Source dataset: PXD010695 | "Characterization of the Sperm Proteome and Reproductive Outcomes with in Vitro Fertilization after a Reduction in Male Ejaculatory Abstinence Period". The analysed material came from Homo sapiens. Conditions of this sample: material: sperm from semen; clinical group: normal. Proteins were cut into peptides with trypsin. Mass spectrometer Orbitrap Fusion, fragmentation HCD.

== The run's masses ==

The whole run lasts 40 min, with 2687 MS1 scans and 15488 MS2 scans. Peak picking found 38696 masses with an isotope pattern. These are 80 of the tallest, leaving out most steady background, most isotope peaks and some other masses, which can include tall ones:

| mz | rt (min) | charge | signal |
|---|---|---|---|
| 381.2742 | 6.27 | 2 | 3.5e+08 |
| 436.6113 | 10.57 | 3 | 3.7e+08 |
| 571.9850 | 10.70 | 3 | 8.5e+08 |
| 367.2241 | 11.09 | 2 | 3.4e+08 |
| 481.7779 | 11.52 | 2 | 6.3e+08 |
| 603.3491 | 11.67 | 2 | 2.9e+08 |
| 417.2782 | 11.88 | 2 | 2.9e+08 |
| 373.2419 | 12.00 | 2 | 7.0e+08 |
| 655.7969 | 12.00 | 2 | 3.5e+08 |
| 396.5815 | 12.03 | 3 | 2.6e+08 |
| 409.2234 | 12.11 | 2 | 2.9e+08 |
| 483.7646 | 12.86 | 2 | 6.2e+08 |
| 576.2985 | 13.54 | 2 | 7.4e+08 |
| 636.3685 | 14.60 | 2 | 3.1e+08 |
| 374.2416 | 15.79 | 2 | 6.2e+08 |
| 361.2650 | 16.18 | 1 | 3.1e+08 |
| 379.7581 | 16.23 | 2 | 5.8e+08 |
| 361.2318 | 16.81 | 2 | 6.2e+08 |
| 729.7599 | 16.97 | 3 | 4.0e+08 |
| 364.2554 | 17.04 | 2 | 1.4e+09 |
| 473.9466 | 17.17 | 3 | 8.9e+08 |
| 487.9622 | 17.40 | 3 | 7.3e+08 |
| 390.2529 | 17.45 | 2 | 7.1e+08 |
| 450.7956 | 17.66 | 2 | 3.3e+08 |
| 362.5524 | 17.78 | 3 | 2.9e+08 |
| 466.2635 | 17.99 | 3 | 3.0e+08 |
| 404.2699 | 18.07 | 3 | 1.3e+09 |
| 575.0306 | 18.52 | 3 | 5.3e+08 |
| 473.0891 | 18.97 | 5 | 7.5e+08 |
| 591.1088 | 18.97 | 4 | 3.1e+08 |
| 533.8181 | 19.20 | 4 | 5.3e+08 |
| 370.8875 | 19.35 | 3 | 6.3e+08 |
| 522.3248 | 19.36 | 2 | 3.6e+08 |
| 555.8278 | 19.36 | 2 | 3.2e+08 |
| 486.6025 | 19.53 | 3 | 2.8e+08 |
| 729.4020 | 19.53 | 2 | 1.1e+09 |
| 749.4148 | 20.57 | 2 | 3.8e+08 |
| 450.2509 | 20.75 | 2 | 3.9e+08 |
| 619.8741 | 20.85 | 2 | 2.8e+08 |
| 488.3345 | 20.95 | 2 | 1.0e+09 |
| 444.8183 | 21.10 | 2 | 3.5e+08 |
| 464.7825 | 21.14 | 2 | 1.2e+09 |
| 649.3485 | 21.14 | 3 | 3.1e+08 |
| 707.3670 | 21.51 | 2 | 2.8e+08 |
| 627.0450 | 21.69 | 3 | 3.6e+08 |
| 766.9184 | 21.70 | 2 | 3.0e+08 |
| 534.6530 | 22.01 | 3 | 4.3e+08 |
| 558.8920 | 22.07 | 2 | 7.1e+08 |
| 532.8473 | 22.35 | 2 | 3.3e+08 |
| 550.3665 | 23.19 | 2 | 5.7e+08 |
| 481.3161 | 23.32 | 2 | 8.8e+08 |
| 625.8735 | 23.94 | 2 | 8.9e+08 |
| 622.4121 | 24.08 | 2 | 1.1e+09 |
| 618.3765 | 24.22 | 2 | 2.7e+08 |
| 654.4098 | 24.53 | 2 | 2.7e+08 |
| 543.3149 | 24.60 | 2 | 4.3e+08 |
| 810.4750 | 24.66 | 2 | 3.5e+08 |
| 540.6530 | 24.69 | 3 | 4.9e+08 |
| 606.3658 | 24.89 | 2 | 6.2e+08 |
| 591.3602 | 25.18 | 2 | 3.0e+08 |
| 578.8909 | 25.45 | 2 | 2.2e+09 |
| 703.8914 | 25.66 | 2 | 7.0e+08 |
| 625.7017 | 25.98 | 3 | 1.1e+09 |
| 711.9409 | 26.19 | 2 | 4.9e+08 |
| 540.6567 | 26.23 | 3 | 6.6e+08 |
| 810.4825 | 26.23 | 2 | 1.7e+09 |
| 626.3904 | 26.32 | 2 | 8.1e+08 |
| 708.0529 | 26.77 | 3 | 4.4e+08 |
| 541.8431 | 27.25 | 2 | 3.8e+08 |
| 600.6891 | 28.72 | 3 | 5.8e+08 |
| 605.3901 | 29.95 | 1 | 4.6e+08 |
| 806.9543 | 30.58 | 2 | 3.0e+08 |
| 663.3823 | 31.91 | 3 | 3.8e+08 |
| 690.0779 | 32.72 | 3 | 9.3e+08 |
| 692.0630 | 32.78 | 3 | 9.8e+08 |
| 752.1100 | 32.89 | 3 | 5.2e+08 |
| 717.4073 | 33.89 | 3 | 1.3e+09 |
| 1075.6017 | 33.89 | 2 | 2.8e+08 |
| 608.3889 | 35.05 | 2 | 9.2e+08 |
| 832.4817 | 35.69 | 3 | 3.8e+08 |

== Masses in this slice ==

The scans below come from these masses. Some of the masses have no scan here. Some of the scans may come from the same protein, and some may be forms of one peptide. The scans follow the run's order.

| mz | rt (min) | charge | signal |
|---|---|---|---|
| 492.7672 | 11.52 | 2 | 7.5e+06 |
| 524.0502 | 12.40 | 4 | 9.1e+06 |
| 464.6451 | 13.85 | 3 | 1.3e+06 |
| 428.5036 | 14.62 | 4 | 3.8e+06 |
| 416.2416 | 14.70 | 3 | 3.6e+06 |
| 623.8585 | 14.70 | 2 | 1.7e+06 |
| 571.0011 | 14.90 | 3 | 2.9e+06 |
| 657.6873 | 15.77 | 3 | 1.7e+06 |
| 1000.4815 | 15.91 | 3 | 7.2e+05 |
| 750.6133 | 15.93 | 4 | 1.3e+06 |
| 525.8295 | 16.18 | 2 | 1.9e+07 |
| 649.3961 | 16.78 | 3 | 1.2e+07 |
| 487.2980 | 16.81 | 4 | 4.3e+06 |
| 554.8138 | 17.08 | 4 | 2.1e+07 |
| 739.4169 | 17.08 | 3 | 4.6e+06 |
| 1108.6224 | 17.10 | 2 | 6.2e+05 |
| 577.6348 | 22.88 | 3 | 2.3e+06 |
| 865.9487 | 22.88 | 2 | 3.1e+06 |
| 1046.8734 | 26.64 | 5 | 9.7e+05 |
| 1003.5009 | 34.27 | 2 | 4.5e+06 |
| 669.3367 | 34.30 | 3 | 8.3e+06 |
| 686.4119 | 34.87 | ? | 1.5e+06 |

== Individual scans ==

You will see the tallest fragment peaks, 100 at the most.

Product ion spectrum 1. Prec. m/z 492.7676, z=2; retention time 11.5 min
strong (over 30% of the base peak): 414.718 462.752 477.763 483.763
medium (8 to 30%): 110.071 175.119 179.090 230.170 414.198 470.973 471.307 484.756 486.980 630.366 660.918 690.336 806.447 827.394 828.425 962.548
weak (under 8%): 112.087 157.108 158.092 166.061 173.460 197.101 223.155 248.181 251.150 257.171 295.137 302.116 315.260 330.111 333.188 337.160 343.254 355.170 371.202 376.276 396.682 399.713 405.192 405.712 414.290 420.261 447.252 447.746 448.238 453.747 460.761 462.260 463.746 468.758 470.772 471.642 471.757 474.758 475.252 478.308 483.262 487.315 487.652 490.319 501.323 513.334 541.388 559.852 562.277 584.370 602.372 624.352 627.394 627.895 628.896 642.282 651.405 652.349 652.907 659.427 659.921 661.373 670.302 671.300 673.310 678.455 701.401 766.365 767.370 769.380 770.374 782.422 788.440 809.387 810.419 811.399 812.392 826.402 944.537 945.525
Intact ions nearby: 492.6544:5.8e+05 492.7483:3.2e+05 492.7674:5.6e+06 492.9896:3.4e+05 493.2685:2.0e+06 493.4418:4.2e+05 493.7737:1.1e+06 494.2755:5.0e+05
Assigned peaks: y1 +R 175.12; y3 +AS 333.19; y6 +ASE[Cation:Na] 642.28; b1 +[TMT6plex]-I 343.25; b2 +A 414.29; b3 +S 501.32; b4 +E[Cation:Na] 652.35; b6 +AS 810.42; y1-18 157.11; y1-17 158.09; a1 315.26; a4 624.35; a6 782.42; precursor-18^2 483.76; imm R-17 112.09; whole tag 230.17
Potential peptides:
* [TMT6plex]-IASEASR and a sodium ion in place of a proton (+21.982 Da), position not fixed by the fragments (confidence 0.40)
Source protein: Histone H2B type 1-A (H2BC1, Q96A08) (or a close relative), if the peptide is right

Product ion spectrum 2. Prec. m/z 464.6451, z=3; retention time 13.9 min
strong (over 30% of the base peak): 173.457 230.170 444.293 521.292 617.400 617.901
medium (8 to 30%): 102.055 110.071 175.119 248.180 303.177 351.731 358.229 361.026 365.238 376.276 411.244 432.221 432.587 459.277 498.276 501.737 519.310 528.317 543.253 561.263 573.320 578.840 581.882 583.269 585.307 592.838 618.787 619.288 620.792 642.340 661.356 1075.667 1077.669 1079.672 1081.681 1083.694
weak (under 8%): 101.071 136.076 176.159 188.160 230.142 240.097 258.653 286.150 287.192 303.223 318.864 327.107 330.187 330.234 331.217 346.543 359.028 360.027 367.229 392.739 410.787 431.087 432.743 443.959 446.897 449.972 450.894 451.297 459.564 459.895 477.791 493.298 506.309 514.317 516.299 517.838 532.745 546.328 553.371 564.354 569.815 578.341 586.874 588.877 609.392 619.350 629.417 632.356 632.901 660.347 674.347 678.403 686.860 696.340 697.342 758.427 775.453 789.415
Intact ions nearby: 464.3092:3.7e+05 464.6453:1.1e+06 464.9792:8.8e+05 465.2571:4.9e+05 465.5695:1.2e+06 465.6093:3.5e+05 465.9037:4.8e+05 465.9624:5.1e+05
Assigned peaks: y1 +K[TMT6plex] 376.28; y3^2 +SK[TMT6plex] 410.79; y6^2 +ATI 553.37; b1 +[TMT6plex]-G 287.19; b2 +A 358.23; b3 +T 459.28; a2 330.23; whole tag 230.17
Potential peptides:
* [TMT6plex]-GATISK[TMT6plex]K[TMT6plex] (confidence 0.90)
Source protein: Histone H2B type 1-A (H2BC1, Q96A08)

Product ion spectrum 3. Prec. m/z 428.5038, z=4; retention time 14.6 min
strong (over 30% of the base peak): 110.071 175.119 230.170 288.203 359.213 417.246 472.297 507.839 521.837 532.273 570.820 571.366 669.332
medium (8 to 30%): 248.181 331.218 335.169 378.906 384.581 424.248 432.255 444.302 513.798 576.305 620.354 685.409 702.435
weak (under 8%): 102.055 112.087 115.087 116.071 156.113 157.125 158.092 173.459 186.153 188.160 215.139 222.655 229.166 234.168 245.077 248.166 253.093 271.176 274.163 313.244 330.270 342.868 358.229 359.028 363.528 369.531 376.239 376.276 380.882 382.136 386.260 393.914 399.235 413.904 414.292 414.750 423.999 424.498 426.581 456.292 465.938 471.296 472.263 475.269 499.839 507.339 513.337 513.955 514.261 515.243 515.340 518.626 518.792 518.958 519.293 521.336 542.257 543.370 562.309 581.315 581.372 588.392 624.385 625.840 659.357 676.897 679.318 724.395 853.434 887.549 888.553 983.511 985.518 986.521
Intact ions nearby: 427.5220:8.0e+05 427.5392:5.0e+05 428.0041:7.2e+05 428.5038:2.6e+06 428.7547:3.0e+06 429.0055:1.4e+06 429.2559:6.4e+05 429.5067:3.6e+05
Assigned peaks: y1 +R 175.12; y2 +L 288.20; y3 +E 417.25; y4 +N[Deamidated] 532.27; y5 +H 669.33; y5^2 335.17; y6^2 +K[TMT6plex] 513.80; y6^3 342.87; y7^2 +N 570.82; y7^3 380.88; y8^2 +V 620.35; y8^3 413.90; y9^2 +I 676.90; b1 +[TMT6plex]-E 359.21; b2 +I 472.30; b3 +V 571.37; b4 +N 685.41; b5^2 +K[TMT6plex] 521.84; b6^3 +H 393.91; b7^3 +N[Deamidated] 432.26; b8^3 +E 475.27; y1-17 158.09; y2-17 271.18; y3-18 399.24; y4-18 514.26; y4-17 515.24; y7-17^2 562.31; a1 331.22; a2 444.30; a3 543.37; precursor-18^4 424.00; precursor-17^4 424.25; int N[Deamidated]E 245.08; int HN[Deamidated] 253.09; int HN[Deamidated]E 382.14; int NK[TMT6plex]HN[Deamidated] 724.40; imm E 102.06; imm H 110.07; imm R-17 112.09; whole tag 230.17; precursor-17^4 M+1 424.50
Potential peptides:
* [TMT6plex]-EIVNK[TMT6plex]HN[Deamidated]ELR (confidence 0.99)
Source protein: Cysteine-rich secretory protein 2 (CRISP2, P16562) (or a close relative)

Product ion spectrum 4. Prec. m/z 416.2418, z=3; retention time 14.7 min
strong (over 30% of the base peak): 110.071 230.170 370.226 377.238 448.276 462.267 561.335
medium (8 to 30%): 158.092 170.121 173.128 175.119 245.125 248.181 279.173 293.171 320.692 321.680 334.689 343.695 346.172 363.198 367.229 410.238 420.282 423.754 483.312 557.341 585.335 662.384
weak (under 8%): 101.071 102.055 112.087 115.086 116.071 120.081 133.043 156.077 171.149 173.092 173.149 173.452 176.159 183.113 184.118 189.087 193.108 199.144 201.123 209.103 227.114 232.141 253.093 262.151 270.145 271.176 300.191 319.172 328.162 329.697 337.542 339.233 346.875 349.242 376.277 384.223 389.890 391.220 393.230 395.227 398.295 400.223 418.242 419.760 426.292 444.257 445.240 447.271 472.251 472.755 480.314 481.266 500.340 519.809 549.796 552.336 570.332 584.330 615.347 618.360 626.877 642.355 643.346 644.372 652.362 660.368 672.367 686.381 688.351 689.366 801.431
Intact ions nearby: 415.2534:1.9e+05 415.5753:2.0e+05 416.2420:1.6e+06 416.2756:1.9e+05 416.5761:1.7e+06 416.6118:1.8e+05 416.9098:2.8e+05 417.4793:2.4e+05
Assigned peaks: y1 +R 175.12; y2 +S 262.15; y3 +T 363.20; y4 +V 462.27; y5 +V 561.34; y6 +T 662.38; y7^2 +H 400.22; b1 +[TMT6plex]-F 377.24; b2 +A 448.28; b3 +H 585.34; b3^2 293.17; b4 +T 686.38; b4^2 343.70; b5^2 +V 393.23; y1-17 158.09; y2-17 245.13; y3-17 346.17; y4-18 444.26; y4-17 445.24; y6-18 644.37; y7-18^2 391.22; b4-18^2 334.69; b5-18^2 384.22; a1 349.24; a2 420.28; a3 557.34; precursor-18^3 410.24; int VV-28 171.15; int TV-28 173.13; int TV-18 183.11; int TS 189.09; int VV 199.14; int TV 201.12; int AH 209.10; int TVV 300.19; imm H 110.07; imm R-17 112.09; imm F 120.08; whole tag 230.17
Potential peptides:
* [TMT6plex]-FAHTVVTSR (confidence 0.99)
Source protein: Inter-alpha-trypsin inhibitor heavy chain H4 (ITIH4, Q14624)

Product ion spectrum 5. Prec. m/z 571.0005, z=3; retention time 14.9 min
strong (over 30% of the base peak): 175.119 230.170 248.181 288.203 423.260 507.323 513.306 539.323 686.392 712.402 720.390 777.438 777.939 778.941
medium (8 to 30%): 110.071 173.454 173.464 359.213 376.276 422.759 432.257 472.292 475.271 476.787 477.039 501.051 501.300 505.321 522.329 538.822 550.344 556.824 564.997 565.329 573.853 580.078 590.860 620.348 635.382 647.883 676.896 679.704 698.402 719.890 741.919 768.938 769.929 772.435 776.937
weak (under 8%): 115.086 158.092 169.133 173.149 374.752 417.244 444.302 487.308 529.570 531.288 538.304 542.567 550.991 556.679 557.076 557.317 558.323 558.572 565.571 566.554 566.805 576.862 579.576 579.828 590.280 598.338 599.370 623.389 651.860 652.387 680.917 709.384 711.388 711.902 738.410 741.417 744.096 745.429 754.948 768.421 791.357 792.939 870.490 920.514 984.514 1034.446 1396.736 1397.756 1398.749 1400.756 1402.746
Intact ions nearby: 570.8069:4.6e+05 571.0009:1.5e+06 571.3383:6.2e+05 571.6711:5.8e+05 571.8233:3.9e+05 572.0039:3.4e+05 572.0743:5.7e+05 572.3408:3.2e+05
The same neutral mass as scan 3, at another charge and at about the same time. A modification may sit on another residue here, which would move the fragments between the two sites. Shared peaks include scan 3's b1, b2, y1, y2, y3, y8^2 and y9^2.
Assigned peaks: y1 +R 175.12; y2 +L 288.20; y3 +E 417.24; y4 +N 531.29; y6^2 +K[TMT6plex]H 513.31; y8^2 +VN[Deamidated] 620.35; y9^2 +I 676.90; b1 +[TMT6plex]-E 359.21; b2 +I 472.29; b4 +VN[Deamidated] 686.39; b5^2 +K[TMT6plex] 522.33; b6^2 +H 590.86; b7^2 +N 647.88; b8^2 +E 712.40; b9^2 +L 768.94; y1-17 158.09; a2 444.30; precursor-18^3 565.00; precursor-17^3 565.33; int K[TMT6plex]HNE 738.41; imm H 110.07; whole tag 230.17
Potential peptides:
* [TMT6plex]-EIVN[Deamidated]K[TMT6plex]HNELR (confidence 0.99)
Source protein: Cysteine-rich secretory protein 2 (CRISP2, P16562) (or a close relative)

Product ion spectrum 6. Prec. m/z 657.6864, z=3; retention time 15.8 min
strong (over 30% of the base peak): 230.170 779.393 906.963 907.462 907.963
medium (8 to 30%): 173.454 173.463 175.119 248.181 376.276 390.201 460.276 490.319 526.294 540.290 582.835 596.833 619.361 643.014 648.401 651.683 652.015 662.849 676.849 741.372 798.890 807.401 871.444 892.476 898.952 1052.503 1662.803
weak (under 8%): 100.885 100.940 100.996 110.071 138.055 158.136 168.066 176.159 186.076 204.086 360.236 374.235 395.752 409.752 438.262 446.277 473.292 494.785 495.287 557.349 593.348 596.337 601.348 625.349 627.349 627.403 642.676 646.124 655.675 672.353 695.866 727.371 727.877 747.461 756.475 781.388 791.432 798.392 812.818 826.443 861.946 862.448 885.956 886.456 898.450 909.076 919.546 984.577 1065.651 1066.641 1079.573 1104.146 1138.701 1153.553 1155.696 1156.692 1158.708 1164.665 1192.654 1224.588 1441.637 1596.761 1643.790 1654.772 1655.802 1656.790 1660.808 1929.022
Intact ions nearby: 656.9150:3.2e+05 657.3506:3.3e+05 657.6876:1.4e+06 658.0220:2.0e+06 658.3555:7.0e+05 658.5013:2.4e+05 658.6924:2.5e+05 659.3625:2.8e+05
Assigned peaks: y1 +K[TMT6plex] 376.28; y2 +N 490.32; y3 +E 619.36; y4 +C[Carbamidomethyl] 779.39; y5 +L 892.48; y6 +C[Carbamidomethyl] 1052.50; y7 +T 1153.55; y8 +A 1224.59; y9^2 +K[TMT6plex] 791.43; b1 +[TMT6plex]-C[Carbamidomethyl] 390.20; b2 +K[TMT6plex] 747.46; b2^2 374.24; b3^2 +A 409.75; b4 +T 919.55; b4^2 460.28; b5 +C[Carbamidomethyl] 1079.57; b5^2 540.29; b6 +L 1192.65; b6^2 596.83; b7^2 +C[Carbamidomethyl] 676.85; b8^2 +E 741.37; b9^2 +N 798.39; y2-17 473.29; y3-18 601.35; a6 1164.67; precursor-18^3 651.68; precursor-17^3 652.02; whole tag 230.17; b9^2 M+1 798.89
Potential peptides:
* [TMT6plex]-C[Carbamidomethyl]K[TMT6plex]ATC[Carbamidomethyl]LC[Carbamidomethyl]ENK[TMT6plex] (confidence 0.99)
Source protein: Cysteine-rich secretory protein 2 (CRISP2, P16562)

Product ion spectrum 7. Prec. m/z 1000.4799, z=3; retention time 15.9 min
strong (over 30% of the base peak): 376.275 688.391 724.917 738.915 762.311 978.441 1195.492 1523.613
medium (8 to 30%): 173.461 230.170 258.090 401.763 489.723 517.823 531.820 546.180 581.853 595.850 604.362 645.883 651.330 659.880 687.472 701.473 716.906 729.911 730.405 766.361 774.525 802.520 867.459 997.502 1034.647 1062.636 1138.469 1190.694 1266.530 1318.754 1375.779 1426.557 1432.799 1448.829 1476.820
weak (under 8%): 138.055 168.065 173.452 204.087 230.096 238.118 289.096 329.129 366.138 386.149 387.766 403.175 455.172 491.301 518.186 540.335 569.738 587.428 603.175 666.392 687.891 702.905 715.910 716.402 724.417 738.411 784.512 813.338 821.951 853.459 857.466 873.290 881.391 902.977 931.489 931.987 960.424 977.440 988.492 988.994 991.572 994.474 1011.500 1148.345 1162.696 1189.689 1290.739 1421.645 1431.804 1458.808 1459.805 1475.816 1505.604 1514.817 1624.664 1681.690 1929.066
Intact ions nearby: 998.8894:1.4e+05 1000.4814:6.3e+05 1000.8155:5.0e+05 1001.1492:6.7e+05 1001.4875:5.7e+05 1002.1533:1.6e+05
Assigned peaks: y1 +K[TMT6plex] 376.28; y2 +D 491.30; y3 +C[Carbamidomethyl] 651.33; y4 +D 766.36; y5 +D 881.39; y6 +P 978.44; y6^2 489.72; y7 +C[Carbamidomethyl] 1138.47; y7^2 569.74; y8 +G 1195.49; y9 +A 1266.53; y10 +C[Carbamidomethyl] 1426.56; y11 +P 1523.61; y11^2 762.31; y12 +T 1624.66; y13 +G 1681.69; b1 +[TMT6plex]-K[TMT6plex] 587.43; b2 +N 701.47; b3 +T 802.52; b3^2 401.76; b5 +PY 1062.64; b5^2 531.82; b6 +Q 1190.69; b6^2 595.85; b7 +Q 1318.75; b7^2 659.88; b8 +G 1375.78; b8^2 688.39; b9 +T 1476.82; b9^2 738.92; b11^2 +PC[Carbamidomethyl] 867.46; b12^2 +A 902.98; b13^2 +G 931.49; b14^2 +C[Carbamidomethyl] 1011.50; y6-18 960.42; y11-18 1505.60; b3-18 784.51; b9-18 1458.81; b9-17 1459.81; b9-18^2 729.91; b9-17^2 730.41; a3 774.53; a5 1034.65; a6 1162.70; a9 1448.83; precursor-18^3 994.47; int PC[Carbamidomethyl]-28 230.10; int PC[Carbamidomethyl] 258.09; int C[Carbamidomethyl]AG 289.10; int PC[Carbamidomethyl]A 329.13; int PC[Carbamidomethyl]AG 386.15; int PC[Carbamidomethyl]AGC[Carbamidomethyl] 546.18; int PDDC[Carbamidomethyl]D 603.18; whole tag 230.17; b13^2 M+1 931.99
Potential peptides:
* [TMT6plex]-K[TMT6plex]NTPYQQGTPC[Carbamidomethyl]AGC[Carbamidomethyl]PDDC[Carbamidomethyl]DK[TMT6plex] (confidence 0.99)
Source protein: Cysteine-rich secretory protein 2 (CRISP2, P16562)

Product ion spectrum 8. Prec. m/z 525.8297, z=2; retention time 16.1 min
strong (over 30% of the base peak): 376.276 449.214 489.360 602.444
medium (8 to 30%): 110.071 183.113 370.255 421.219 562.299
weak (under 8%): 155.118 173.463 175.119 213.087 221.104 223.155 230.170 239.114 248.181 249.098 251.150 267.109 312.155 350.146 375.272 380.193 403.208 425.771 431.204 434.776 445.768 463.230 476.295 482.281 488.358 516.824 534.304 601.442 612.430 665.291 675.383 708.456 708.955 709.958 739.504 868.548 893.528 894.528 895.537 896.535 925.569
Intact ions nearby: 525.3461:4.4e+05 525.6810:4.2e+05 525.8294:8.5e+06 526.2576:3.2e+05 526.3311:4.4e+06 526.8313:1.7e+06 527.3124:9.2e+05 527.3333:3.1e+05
Assigned peaks: nothing assigned
Potential peptides: no peptide assigned

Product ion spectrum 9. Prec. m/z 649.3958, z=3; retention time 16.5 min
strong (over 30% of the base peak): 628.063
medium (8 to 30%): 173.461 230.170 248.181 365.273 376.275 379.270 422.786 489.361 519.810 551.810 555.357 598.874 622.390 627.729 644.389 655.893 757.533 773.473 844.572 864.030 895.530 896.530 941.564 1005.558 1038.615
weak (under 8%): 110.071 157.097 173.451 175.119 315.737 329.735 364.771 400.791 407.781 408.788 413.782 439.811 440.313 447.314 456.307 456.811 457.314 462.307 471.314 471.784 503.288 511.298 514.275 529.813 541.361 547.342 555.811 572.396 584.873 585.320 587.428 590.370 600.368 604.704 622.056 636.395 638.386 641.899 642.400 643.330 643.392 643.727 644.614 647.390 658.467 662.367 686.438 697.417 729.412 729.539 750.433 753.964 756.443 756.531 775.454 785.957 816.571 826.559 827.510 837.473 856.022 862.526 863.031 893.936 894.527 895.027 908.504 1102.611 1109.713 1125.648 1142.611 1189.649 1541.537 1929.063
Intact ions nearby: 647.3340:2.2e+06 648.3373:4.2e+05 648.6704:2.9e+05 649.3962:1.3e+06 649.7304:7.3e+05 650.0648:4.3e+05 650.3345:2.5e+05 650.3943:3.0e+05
Assigned peaks: y1 +K[TMT6plex] 376.28; y2 +L 489.36; y3 +M[Oxidation] 636.40; y4 +N 750.43; y5 +S 837.47; y6 +A 908.50; y7 +P 1005.56; y7^2 503.29; y8 +P 1102.61; y8^2 551.81; y9 +S 1189.65; b1 +[TMT6plex]-K[TMT6plex] 587.43; b2 +A 658.47; b2^2 329.74; b3 +V 757.53; b3^2 379.27; b4 +S 844.57; b4^2 422.79; b5^2 +P 471.31; b7 +PA 1109.71; b7^2 555.36; b8^2 +S 598.87; b9^2 +N 655.89; b10^2 +M[Oxidation] 729.41; b11^2 +L 785.96; y3-64 572.40; y4-64 686.44; y5-64 773.47; y7-64 941.56; y8-64 1038.62; y8-64^2 519.81; y9-64 1125.65; b4-18 826.56; b4-18^2 413.78; b5-18^2 462.31; b9-17^2 647.39; a3 729.54; a4 816.57; precursor-64^3 628.06; precursor-18^3 643.39; precursor-17^3 643.73; whole tag 230.17
Potential peptides:
* [TMT6plex]-K[TMT6plex]AVSPPASNM[Oxidation]LK[TMT6plex] (confidence 0.99)
Source protein: Cysteine-rich secretory protein 2 (CRISP2, P16562)

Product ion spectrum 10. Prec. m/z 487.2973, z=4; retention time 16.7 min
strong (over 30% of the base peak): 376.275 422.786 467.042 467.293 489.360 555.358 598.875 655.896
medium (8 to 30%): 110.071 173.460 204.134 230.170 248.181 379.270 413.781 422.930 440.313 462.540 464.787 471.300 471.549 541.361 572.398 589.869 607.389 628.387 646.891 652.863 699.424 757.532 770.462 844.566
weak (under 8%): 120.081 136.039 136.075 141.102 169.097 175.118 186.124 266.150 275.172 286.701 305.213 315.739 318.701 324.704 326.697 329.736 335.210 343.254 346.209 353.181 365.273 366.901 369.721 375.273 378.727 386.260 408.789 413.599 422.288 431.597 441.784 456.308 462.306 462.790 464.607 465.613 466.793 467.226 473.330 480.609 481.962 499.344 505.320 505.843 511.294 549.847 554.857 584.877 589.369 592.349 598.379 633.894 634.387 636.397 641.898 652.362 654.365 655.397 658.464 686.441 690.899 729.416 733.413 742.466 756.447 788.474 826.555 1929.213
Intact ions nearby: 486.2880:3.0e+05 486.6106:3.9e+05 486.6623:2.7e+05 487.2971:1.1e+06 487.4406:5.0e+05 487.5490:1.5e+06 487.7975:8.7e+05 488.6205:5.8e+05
The same neutral mass as scan 9, in a different charge state and at about the same time. The peaks in common include scan 9's b4^2, b7^2, b8^2, b9^2, b10^2, y1, y2 and y3.
Assigned peaks: y1 +K[TMT6plex] 376.28; y2 +L 489.36; y3 +M[Oxidation] 636.40; y3^2 318.70; b2 +[TMT6plex]-K[TMT6plex]A 658.46; b2^2 329.74; b3 +V 757.53; b3^2 379.27; b4 +S 844.57; b4^2 422.79; b7^2 +PPA 555.36; b8^2 +S 598.88; b9^2 +N 655.90; b10^2 +M[Oxidation] 729.42; y3-64 572.40; y3-64^2 286.70; y4-64 686.44; y4-17 733.41; b4-18 826.56; b4-18^2 413.78; b5-18^2 462.31; b8-18^2 589.87; b9-18^2 646.89; precursor-64^4 471.30; int PA-28 141.10; int PA 169.10; int PPA 266.15; int SPPA 353.18; int PPASN 467.23; whole tag 230.17; precursor-64^4 M+1 471.55
Potential peptides:
* [TMT6plex]-K[TMT6plex]AVSPPASNM[Oxidation]LK[TMT6plex] (confidence 0.99)
Source protein: Cysteine-rich secretory protein 2 (CRISP2, P16562)

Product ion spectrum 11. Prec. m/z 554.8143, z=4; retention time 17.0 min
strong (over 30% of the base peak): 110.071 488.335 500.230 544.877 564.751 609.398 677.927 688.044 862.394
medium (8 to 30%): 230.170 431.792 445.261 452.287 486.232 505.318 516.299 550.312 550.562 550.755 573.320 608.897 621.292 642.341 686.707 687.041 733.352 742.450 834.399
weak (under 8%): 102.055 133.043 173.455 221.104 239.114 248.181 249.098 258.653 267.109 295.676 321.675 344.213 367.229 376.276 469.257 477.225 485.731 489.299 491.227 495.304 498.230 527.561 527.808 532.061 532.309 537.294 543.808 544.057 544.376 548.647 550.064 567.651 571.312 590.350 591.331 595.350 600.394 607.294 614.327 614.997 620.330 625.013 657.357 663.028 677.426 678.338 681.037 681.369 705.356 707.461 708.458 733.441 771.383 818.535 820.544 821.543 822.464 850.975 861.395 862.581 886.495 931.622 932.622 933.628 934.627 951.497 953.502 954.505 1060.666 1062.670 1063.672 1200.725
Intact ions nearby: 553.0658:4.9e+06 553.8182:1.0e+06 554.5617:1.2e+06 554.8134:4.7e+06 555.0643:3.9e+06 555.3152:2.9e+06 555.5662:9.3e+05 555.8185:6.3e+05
Assigned peaks: y1 +K[TMT6plex] 376.28; y2 +E 505.32; y3 +K[TMT6plex] 862.58; y3^2 431.79; y4^2 +L 488.34; y5^2 +L 544.88; y6^2 +E 609.40; y7^2 +H 677.93; y7^3 452.29; y8^2 +E 742.45; y8^3 495.30; y9^2 +C[Carbamidomethyl] 822.46; y9^3 548.65; y10^2 +G 850.98; y10^3 567.65; y11^2 +A 886.50; y11^3 591.33; y12^3 +T 625.01; b1 +[TMT6plex]-N 344.21; b2 +T 445.26; b3 +A 516.30; b4 +G 573.32; b5 +C[Carbamidomethyl] 733.35; b6 +E 862.39; b7^2 +H 500.23; b8^2 +E 564.75; b9^2 +L 621.29; b11^3 +LK[TMT6plex] 571.31; b12^3 +E 614.33; y6-18^2 600.39; y8-18^2 733.44; b7-18^2 491.23; a5 705.36; a6 834.40; precursor-18^4 550.31; precursor-17^4 550.56; int EH-28 239.11; int EH-18 249.10; int EH 267.11; imm E 102.06; imm H 110.07; imm C(cam) 133.04; whole tag 230.17
Potential peptides:
* [TMT6plex]-NTAGC[Carbamidomethyl]EHELLK[TMT6plex]EK[TMT6plex] (confidence 0.99)
Source protein: Cysteine-rich secretory protein 2 (CRISP2, P16562)

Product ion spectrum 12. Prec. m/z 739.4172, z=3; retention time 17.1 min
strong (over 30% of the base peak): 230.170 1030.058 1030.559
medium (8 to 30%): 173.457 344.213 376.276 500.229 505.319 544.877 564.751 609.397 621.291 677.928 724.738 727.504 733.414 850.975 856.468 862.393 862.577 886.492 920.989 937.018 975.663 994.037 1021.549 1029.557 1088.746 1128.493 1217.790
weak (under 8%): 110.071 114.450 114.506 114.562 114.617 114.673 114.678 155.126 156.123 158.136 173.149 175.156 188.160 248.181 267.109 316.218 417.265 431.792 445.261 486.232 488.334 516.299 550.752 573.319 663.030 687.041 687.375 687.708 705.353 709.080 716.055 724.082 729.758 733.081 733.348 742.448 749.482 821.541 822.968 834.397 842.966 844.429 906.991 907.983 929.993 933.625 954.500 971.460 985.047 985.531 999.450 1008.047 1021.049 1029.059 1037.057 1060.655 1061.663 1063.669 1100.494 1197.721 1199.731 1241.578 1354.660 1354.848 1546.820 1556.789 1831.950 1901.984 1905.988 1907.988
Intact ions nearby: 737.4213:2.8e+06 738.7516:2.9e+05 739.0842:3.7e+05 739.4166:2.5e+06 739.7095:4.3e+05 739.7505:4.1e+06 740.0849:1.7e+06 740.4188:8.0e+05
Same neutral mass as scan 11, at another charge and at about the same time. Recurring here: that scan's y3^2, y4^2, y5^2, y6^2, y7^2, y8^2, y10^2 and y11^2.
Assigned peaks: y1 +K[TMT6plex] 376.28; y2 +E 505.32; y3 +K[TMT6plex] 862.58; y3^2 431.79; y4 +L 975.66; y4^2 488.33; y5 +L 1088.75; y5^2 544.88; y6 +E 1217.79; y6^2 609.40; y7 +H 1354.85; y7^2 677.93; y8^2 +E 742.45; y10^2 +GC[Carbamidomethyl] 850.98; y11^2 +A 886.49; y12^2 +T 937.02; b1 +[TMT6plex]-N 344.21; b2 +T 445.26; b3 +A 516.30; b4 +G 573.32; b5 +C[Carbamidomethyl] 733.35; b6 +E 862.39; b7 +H 999.45; b7^2 500.23; b8 +E 1128.49; b8^2 564.75; b9 +L 1241.58; b9^2 621.29; b10 +L 1354.66; b11^2 +K[TMT6plex] 856.47; b12^2 +E 920.99; a1 316.22; a2 417.27; a5 705.35; a6 834.40; a7 971.46; a8 1100.49; precursor-18^3 733.41; int EH 267.11; imm H 110.07; whole tag 230.17
Potential peptides:
* [TMT6plex]-NTAGC[Carbamidomethyl]EHELLK[TMT6plex]EK[TMT6plex] (confidence 0.99)
Source protein: Cysteine-rich secretory protein 2 (CRISP2, P16562)

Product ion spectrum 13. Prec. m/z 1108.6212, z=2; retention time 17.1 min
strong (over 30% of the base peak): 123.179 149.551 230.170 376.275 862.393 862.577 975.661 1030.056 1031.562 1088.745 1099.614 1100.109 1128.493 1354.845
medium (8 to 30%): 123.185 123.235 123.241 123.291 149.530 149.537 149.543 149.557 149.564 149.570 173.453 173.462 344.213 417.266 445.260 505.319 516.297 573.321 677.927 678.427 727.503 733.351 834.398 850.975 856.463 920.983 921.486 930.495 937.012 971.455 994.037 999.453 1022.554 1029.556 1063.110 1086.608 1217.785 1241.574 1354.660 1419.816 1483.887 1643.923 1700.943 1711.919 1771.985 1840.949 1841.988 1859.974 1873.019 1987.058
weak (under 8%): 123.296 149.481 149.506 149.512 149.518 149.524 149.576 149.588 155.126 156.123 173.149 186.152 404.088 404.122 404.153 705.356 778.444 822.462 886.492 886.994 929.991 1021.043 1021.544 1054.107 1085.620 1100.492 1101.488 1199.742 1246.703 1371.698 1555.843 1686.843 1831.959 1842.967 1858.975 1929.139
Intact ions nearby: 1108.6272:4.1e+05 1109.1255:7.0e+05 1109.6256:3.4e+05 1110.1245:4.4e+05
The same neutral mass as scan 11, at another charge and at about the same time. Shared peaks include scan 11's b6, y1, y2, y3, y7^2, y9^2, y10^2 and y11^2.
Assigned peaks: y1 +K[TMT6plex] 376.28; y2 +E 505.32; y3 +K[TMT6plex] 862.58; y4 +L 975.66; y5 +L 1088.75; y6 +E 1217.79; y7 +H 1354.85; y7^2 677.93; y8 +E 1483.89; y9 +C[Carbamidomethyl] 1643.92; y9^2 822.46; y10 +G 1700.94; y10^2 850.98; y11 +A 1771.99; y11^2 886.49; y12 +T 1873.02; y12^2 937.01; b1 +[TMT6plex]-N 344.21; b2 +T 445.26; b3 +A 516.30; b4 +G 573.32; b5 +C[Carbamidomethyl] 733.35; b6 +E 862.39; b7 +H 999.45; b8 +E 1128.49; b9 +L 1241.57; b10 +L 1354.66; b11 +K[TMT6plex] 1711.92; b11^2 856.46; b12 +E 1840.95; b12^2 920.98; a2 417.27; a5 705.36; a6 834.40; a7 971.46; a8 1100.49; precursor-18^2 1099.61; precursor-17^2 1100.11; whole tag 230.17; y7^2 M+1 678.43; y11^2 M+1 886.99; b12^2 M+1 921.49; a8 M+1 1101.49
Potential peptides:
* [TMT6plex]-NTAGC[Carbamidomethyl]EHELLK[TMT6plex]EK[TMT6plex] (confidence 0.99)
Source protein: Cysteine-rich secretory protein 2 (CRISP2, P16562)

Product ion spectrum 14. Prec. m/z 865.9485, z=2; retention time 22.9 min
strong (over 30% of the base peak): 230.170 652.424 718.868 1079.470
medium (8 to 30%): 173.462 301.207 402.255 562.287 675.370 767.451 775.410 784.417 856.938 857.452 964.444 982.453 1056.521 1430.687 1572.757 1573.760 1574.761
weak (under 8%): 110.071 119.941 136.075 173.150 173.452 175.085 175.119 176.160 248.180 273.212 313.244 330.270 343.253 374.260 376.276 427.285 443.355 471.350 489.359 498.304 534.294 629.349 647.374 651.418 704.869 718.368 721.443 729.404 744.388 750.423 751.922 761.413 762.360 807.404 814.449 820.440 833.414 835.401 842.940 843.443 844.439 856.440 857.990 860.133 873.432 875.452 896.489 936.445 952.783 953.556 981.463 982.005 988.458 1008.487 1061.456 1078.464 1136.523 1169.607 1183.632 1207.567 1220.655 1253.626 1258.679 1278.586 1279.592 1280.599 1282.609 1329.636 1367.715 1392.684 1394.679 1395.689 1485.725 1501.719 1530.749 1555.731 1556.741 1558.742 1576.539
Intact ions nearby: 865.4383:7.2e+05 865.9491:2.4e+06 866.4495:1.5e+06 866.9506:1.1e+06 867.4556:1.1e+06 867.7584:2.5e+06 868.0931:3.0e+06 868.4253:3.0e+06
Assigned peaks: y3 +K[TMT6plex]IY 652.42; y4 +N[Deamidated] 767.45; y5 +E 896.49; y6 +C[Carbamidomethyl] 1056.52; y7 +L 1169.61; y8 +C[Carbamidomethyl] 1329.64; y9 +T 1430.69; b1 +[TMT6plex]-A 301.21; b2 +T 402.26; b3 +C[Carbamidomethyl] 562.29; b4 +L 675.37; b5 +C[Carbamidomethyl] 835.40; b6 +E 964.44; b7 +N[Deamidated] 1079.47; b8^2 +K[TMT6plex] 718.87; b9^2 +I 775.41; y4-17 750.42; b7-18 1061.46; a1 273.21; a2 374.26; a3 534.29; a4 647.37; a5 807.40; a6 936.45; precursor-18^2 856.94; int K[TMT6plex]I-28 443.36; int K[TMT6plex]I 471.35; imm Y 136.08; whole tag 230.17
Potential peptides:
* [TMT6plex]-ATC[Carbamidomethyl]LC[Carbamidomethyl]EN[Deamidated]K[TMT6plex]IY (confidence 0.99)
Source protein: Cysteine-rich secretory protein 2 (CRISP2, P16562)

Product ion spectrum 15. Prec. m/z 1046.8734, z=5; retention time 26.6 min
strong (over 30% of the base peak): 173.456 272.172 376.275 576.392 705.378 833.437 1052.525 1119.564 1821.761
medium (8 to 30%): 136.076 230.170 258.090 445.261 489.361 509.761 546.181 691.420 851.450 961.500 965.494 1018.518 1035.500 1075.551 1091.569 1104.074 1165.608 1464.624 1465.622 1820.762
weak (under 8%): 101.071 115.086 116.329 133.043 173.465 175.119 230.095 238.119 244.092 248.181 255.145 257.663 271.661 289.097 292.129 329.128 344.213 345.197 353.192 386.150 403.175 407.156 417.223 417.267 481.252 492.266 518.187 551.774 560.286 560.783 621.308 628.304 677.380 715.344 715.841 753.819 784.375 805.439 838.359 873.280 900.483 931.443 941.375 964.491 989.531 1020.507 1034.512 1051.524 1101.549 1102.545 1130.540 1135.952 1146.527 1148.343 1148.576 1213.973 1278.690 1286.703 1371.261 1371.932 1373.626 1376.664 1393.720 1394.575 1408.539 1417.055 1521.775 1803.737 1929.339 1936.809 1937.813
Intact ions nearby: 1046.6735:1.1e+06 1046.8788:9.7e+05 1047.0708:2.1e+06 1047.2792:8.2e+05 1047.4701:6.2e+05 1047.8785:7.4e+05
Assigned peaks: y1 +K[TMT6plex] 376.28; y2 +L 489.36; y3 +S 576.39; y4 +D 691.42; y5 +C[Carbamidomethyl] 851.45; y6 +N 965.49; y7 +S 1052.53; y8 +L 1165.61; y9 +L 1278.69; y10 +D 1393.72; y11 +Q 1521.78; b1 +[TMT6plex]-N 344.21; b2 +T 445.26; b4 +PY 705.38; b5 +Q 833.44; b6 +Q 961.50; b7 +G 1018.52; b8 +T 1119.56; y5-18^2 417.22; y7-18 1034.51; y7-17 1035.50; y8-17 1148.58; b8-18 1101.55; b8-17 1102.55; a2 417.27; a4 677.38; a5 805.44; a8 1091.57; int PC[Carbamidomethyl]-28 230.10; int QD 244.09; int PC[Carbamidomethyl] 258.09; int C[Carbamidomethyl]Q 289.10; int YQ 292.13; int PC[Carbamidomethyl]A 329.13; int PC[Carbamidomethyl]AG 386.15; int YQD 407.16; int PC[Carbamidomethyl]AGC[Carbamidomethyl] 546.18; imm Q 101.07; imm C(cam) 133.04; imm Y 136.08; whole tag 230.17
Potential peptides:
* [TMT6plex]-NTPYQQGTPC[Carbamidomethyl]AGC[Carbamidomethyl]PDDC[Carbamidomethyl]DK[TMT6plex]GLC[Carbamidomethyl]TN[Deamidated]SC[Carbamidomethyl]QYQDLLSNC[Carbamidomethyl]DSLK[TMT6plex] isolated at M+1 (confidence 0.45)
* [TMT6plex]-NTPYQQGTPC[Carbamidomethyl]AGC[Carbamidomethyl]PDDC[Carbamidomethyl]DK[TMT6plex]GLC[Carbamidomethyl]TNSC[Carbamidomethyl]QYQDLLSNC[Carbamidomethyl]DSLK[TMT6plex] isolated at M+2 (confidence 0.30)
* [TMT6plex]-NTPYQQGTPC[Carbamidomethyl]AGC[Carbamidomethyl]PDDC[Carbamidomethyl]DK[TMT6plex]GLC[Carbamidomethyl]TNSC[Carbamidomethyl]Q[Deamidated]YQDLLSNC[Carbamidomethyl]DSLK[TMT6plex] isolated at M+1 (confidence 0.10)
Source protein: Cysteine-rich secretory protein 2 (CRISP2, P16562)

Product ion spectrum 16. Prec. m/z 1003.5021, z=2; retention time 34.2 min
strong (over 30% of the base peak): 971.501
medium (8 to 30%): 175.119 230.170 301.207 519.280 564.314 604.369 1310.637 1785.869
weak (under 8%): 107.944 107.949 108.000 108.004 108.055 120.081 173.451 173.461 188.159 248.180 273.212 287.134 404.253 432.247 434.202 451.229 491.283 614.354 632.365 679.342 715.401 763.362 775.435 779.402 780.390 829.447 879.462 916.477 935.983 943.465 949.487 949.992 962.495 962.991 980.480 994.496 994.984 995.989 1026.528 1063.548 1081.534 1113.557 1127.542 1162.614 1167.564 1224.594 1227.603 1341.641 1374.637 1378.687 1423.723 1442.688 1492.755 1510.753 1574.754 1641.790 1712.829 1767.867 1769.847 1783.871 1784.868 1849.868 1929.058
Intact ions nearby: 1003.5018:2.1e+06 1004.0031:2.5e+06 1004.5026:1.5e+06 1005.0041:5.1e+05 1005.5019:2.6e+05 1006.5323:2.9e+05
Assigned peaks: y1 +R 175.12; y3 +FE 451.23; y4 +I 564.31; y5 +D 679.34; y6 +T 780.39; y7 +V 879.46; y8 +F 1026.53; y9 +S 1113.56; y10 +N 1227.60; y11 +M[Oxidation] 1374.64; y13 +SI 1574.75; b1 +[TMT6plex]-A 301.21; b2 +M 432.25; b3 +S 519.28; b4 +I 632.37; b5 +M[Oxidation] 779.40; b7 +NS 980.48; b8 +F 1127.54; b11 +VTD 1442.69; y2-17 287.13; y3-17 434.20; y6-17 763.36; y12-64 1423.72; y13-64 1510.75; y14-64 1641.79; b4-18 614.35; b5-64 715.40; b6-64 829.45; b7-64 916.48; b8-64 1063.55; b9-64 1162.61; b10-17 1310.64; b11-64 1378.69; a1 273.21; a2 404.25; a3 491.28; a4 604.37; precursor-64^2 971.50; precursor-18^2 994.50; precursor-17^2 994.98; imm F 120.08; whole tag 230.17
Potential peptides:
* [TMT6plex]-AMSIM[Oxidation]NSFVTDIFER (confidence 0.99)
Source protein: Histone H2B type 1-A (H2BC1, Q96A08)

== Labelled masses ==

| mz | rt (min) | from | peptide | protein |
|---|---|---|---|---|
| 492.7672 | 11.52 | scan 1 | [TMT6plex]-IASEASR and a sodium ion in place of a proton (+21.982 Da), position not fixed by the fragments (only a guess) | H2BC1 (or a close relative), if the peptide is right |
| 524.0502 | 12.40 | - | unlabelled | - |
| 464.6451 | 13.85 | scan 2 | [TMT6plex]-GATISK[TMT6plex]K[TMT6plex] | H2BC1 |
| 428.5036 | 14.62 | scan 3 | [TMT6plex]-EIVNK[TMT6plex]HN[Deamidated]ELR | CRISP2 (or a close relative) |
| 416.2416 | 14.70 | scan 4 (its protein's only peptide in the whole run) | [TMT6plex]-FAHTVVTSR | ITIH4 (rests on one peptide) |
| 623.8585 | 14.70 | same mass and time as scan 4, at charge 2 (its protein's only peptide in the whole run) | [TMT6plex]-FAHTVVTSR | ITIH4 (rests on one peptide) |
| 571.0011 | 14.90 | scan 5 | [TMT6plex]-EIVN[Deamidated]K[TMT6plex]HNELR | CRISP2 (or a close relative) |
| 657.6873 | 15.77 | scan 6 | [TMT6plex]-C[Carbamidomethyl]K[TMT6plex]ATC[Carbamidomethyl]LC[Carbamidomethyl]ENK[TMT6plex] | CRISP2 |
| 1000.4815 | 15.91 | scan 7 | [TMT6plex]-K[TMT6plex]NTPYQQGTPC[Carbamidomethyl]AGC[Carbamidomethyl]PDDC[Carbamidomethyl]DK[TMT6plex] | CRISP2 |
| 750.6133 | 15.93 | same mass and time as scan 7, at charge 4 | [TMT6plex]-K[TMT6plex]NTPYQQGTPC[Carbamidomethyl]AGC[Carbamidomethyl]PDDC[Carbamidomethyl]DK[TMT6plex] | CRISP2 |
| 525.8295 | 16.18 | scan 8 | unlabelled | - |
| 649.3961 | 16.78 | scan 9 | [TMT6plex]-K[TMT6plex]AVSPPASNM[Oxidation]LK[TMT6plex] | CRISP2 |
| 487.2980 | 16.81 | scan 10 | [TMT6plex]-K[TMT6plex]AVSPPASNM[Oxidation]LK[TMT6plex] | CRISP2 |
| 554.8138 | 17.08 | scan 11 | [TMT6plex]-NTAGC[Carbamidomethyl]EHELLK[TMT6plex]EK[TMT6plex] | CRISP2 |
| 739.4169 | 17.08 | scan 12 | [TMT6plex]-NTAGC[Carbamidomethyl]EHELLK[TMT6plex]EK[TMT6plex] | CRISP2 |
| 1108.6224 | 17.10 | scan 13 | [TMT6plex]-NTAGC[Carbamidomethyl]EHELLK[TMT6plex]EK[TMT6plex] | CRISP2 |
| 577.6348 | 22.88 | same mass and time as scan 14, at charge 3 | [TMT6plex]-ATC[Carbamidomethyl]LC[Carbamidomethyl]EN[Deamidated]K[TMT6plex]IY | CRISP2 |
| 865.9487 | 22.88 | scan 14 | [TMT6plex]-ATC[Carbamidomethyl]LC[Carbamidomethyl]EN[Deamidated]K[TMT6plex]IY | CRISP2 |
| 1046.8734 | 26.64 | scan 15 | [TMT6plex]-NTPYQQGTPC[Carbamidomethyl]AGC[Carbamidomethyl]PDDC[Carbamidomethyl]DK[TMT6plex]GLC[Carbamidomethyl]TN[Deamidated]SC[Carbamidomethyl]QYQDLLSNC[Carbamidomethyl]DSLK[TMT6plex] isolated at M+1 (uncertain) | CRISP2 |
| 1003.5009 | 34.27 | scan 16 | [TMT6plex]-AMSIM[Oxidation]NSFVTDIFER | H2BC1 |
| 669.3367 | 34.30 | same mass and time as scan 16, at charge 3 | [TMT6plex]-AMSIM[Oxidation]NSFVTDIFER | H2BC1 |
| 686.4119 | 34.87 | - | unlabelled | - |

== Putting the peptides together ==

- Scans 2 and 16: 2 peptides of Histone H2B type 1-A (H2BC1, Q96A08). These scans cover residues 8-14 and 60-74 of its 127 residues. Scan 1 may belong here too.
- Scans 3, 5, 6, 7, 9, 10, 11, 12, 13, 14 and 15: 7 peptides of Cysteine-rich secretory protein 2 (CRISP2, P16562). These scans cover residues 39-60 and 179-243 of its 243 residues. 1 of the peptides could also come from a close relative.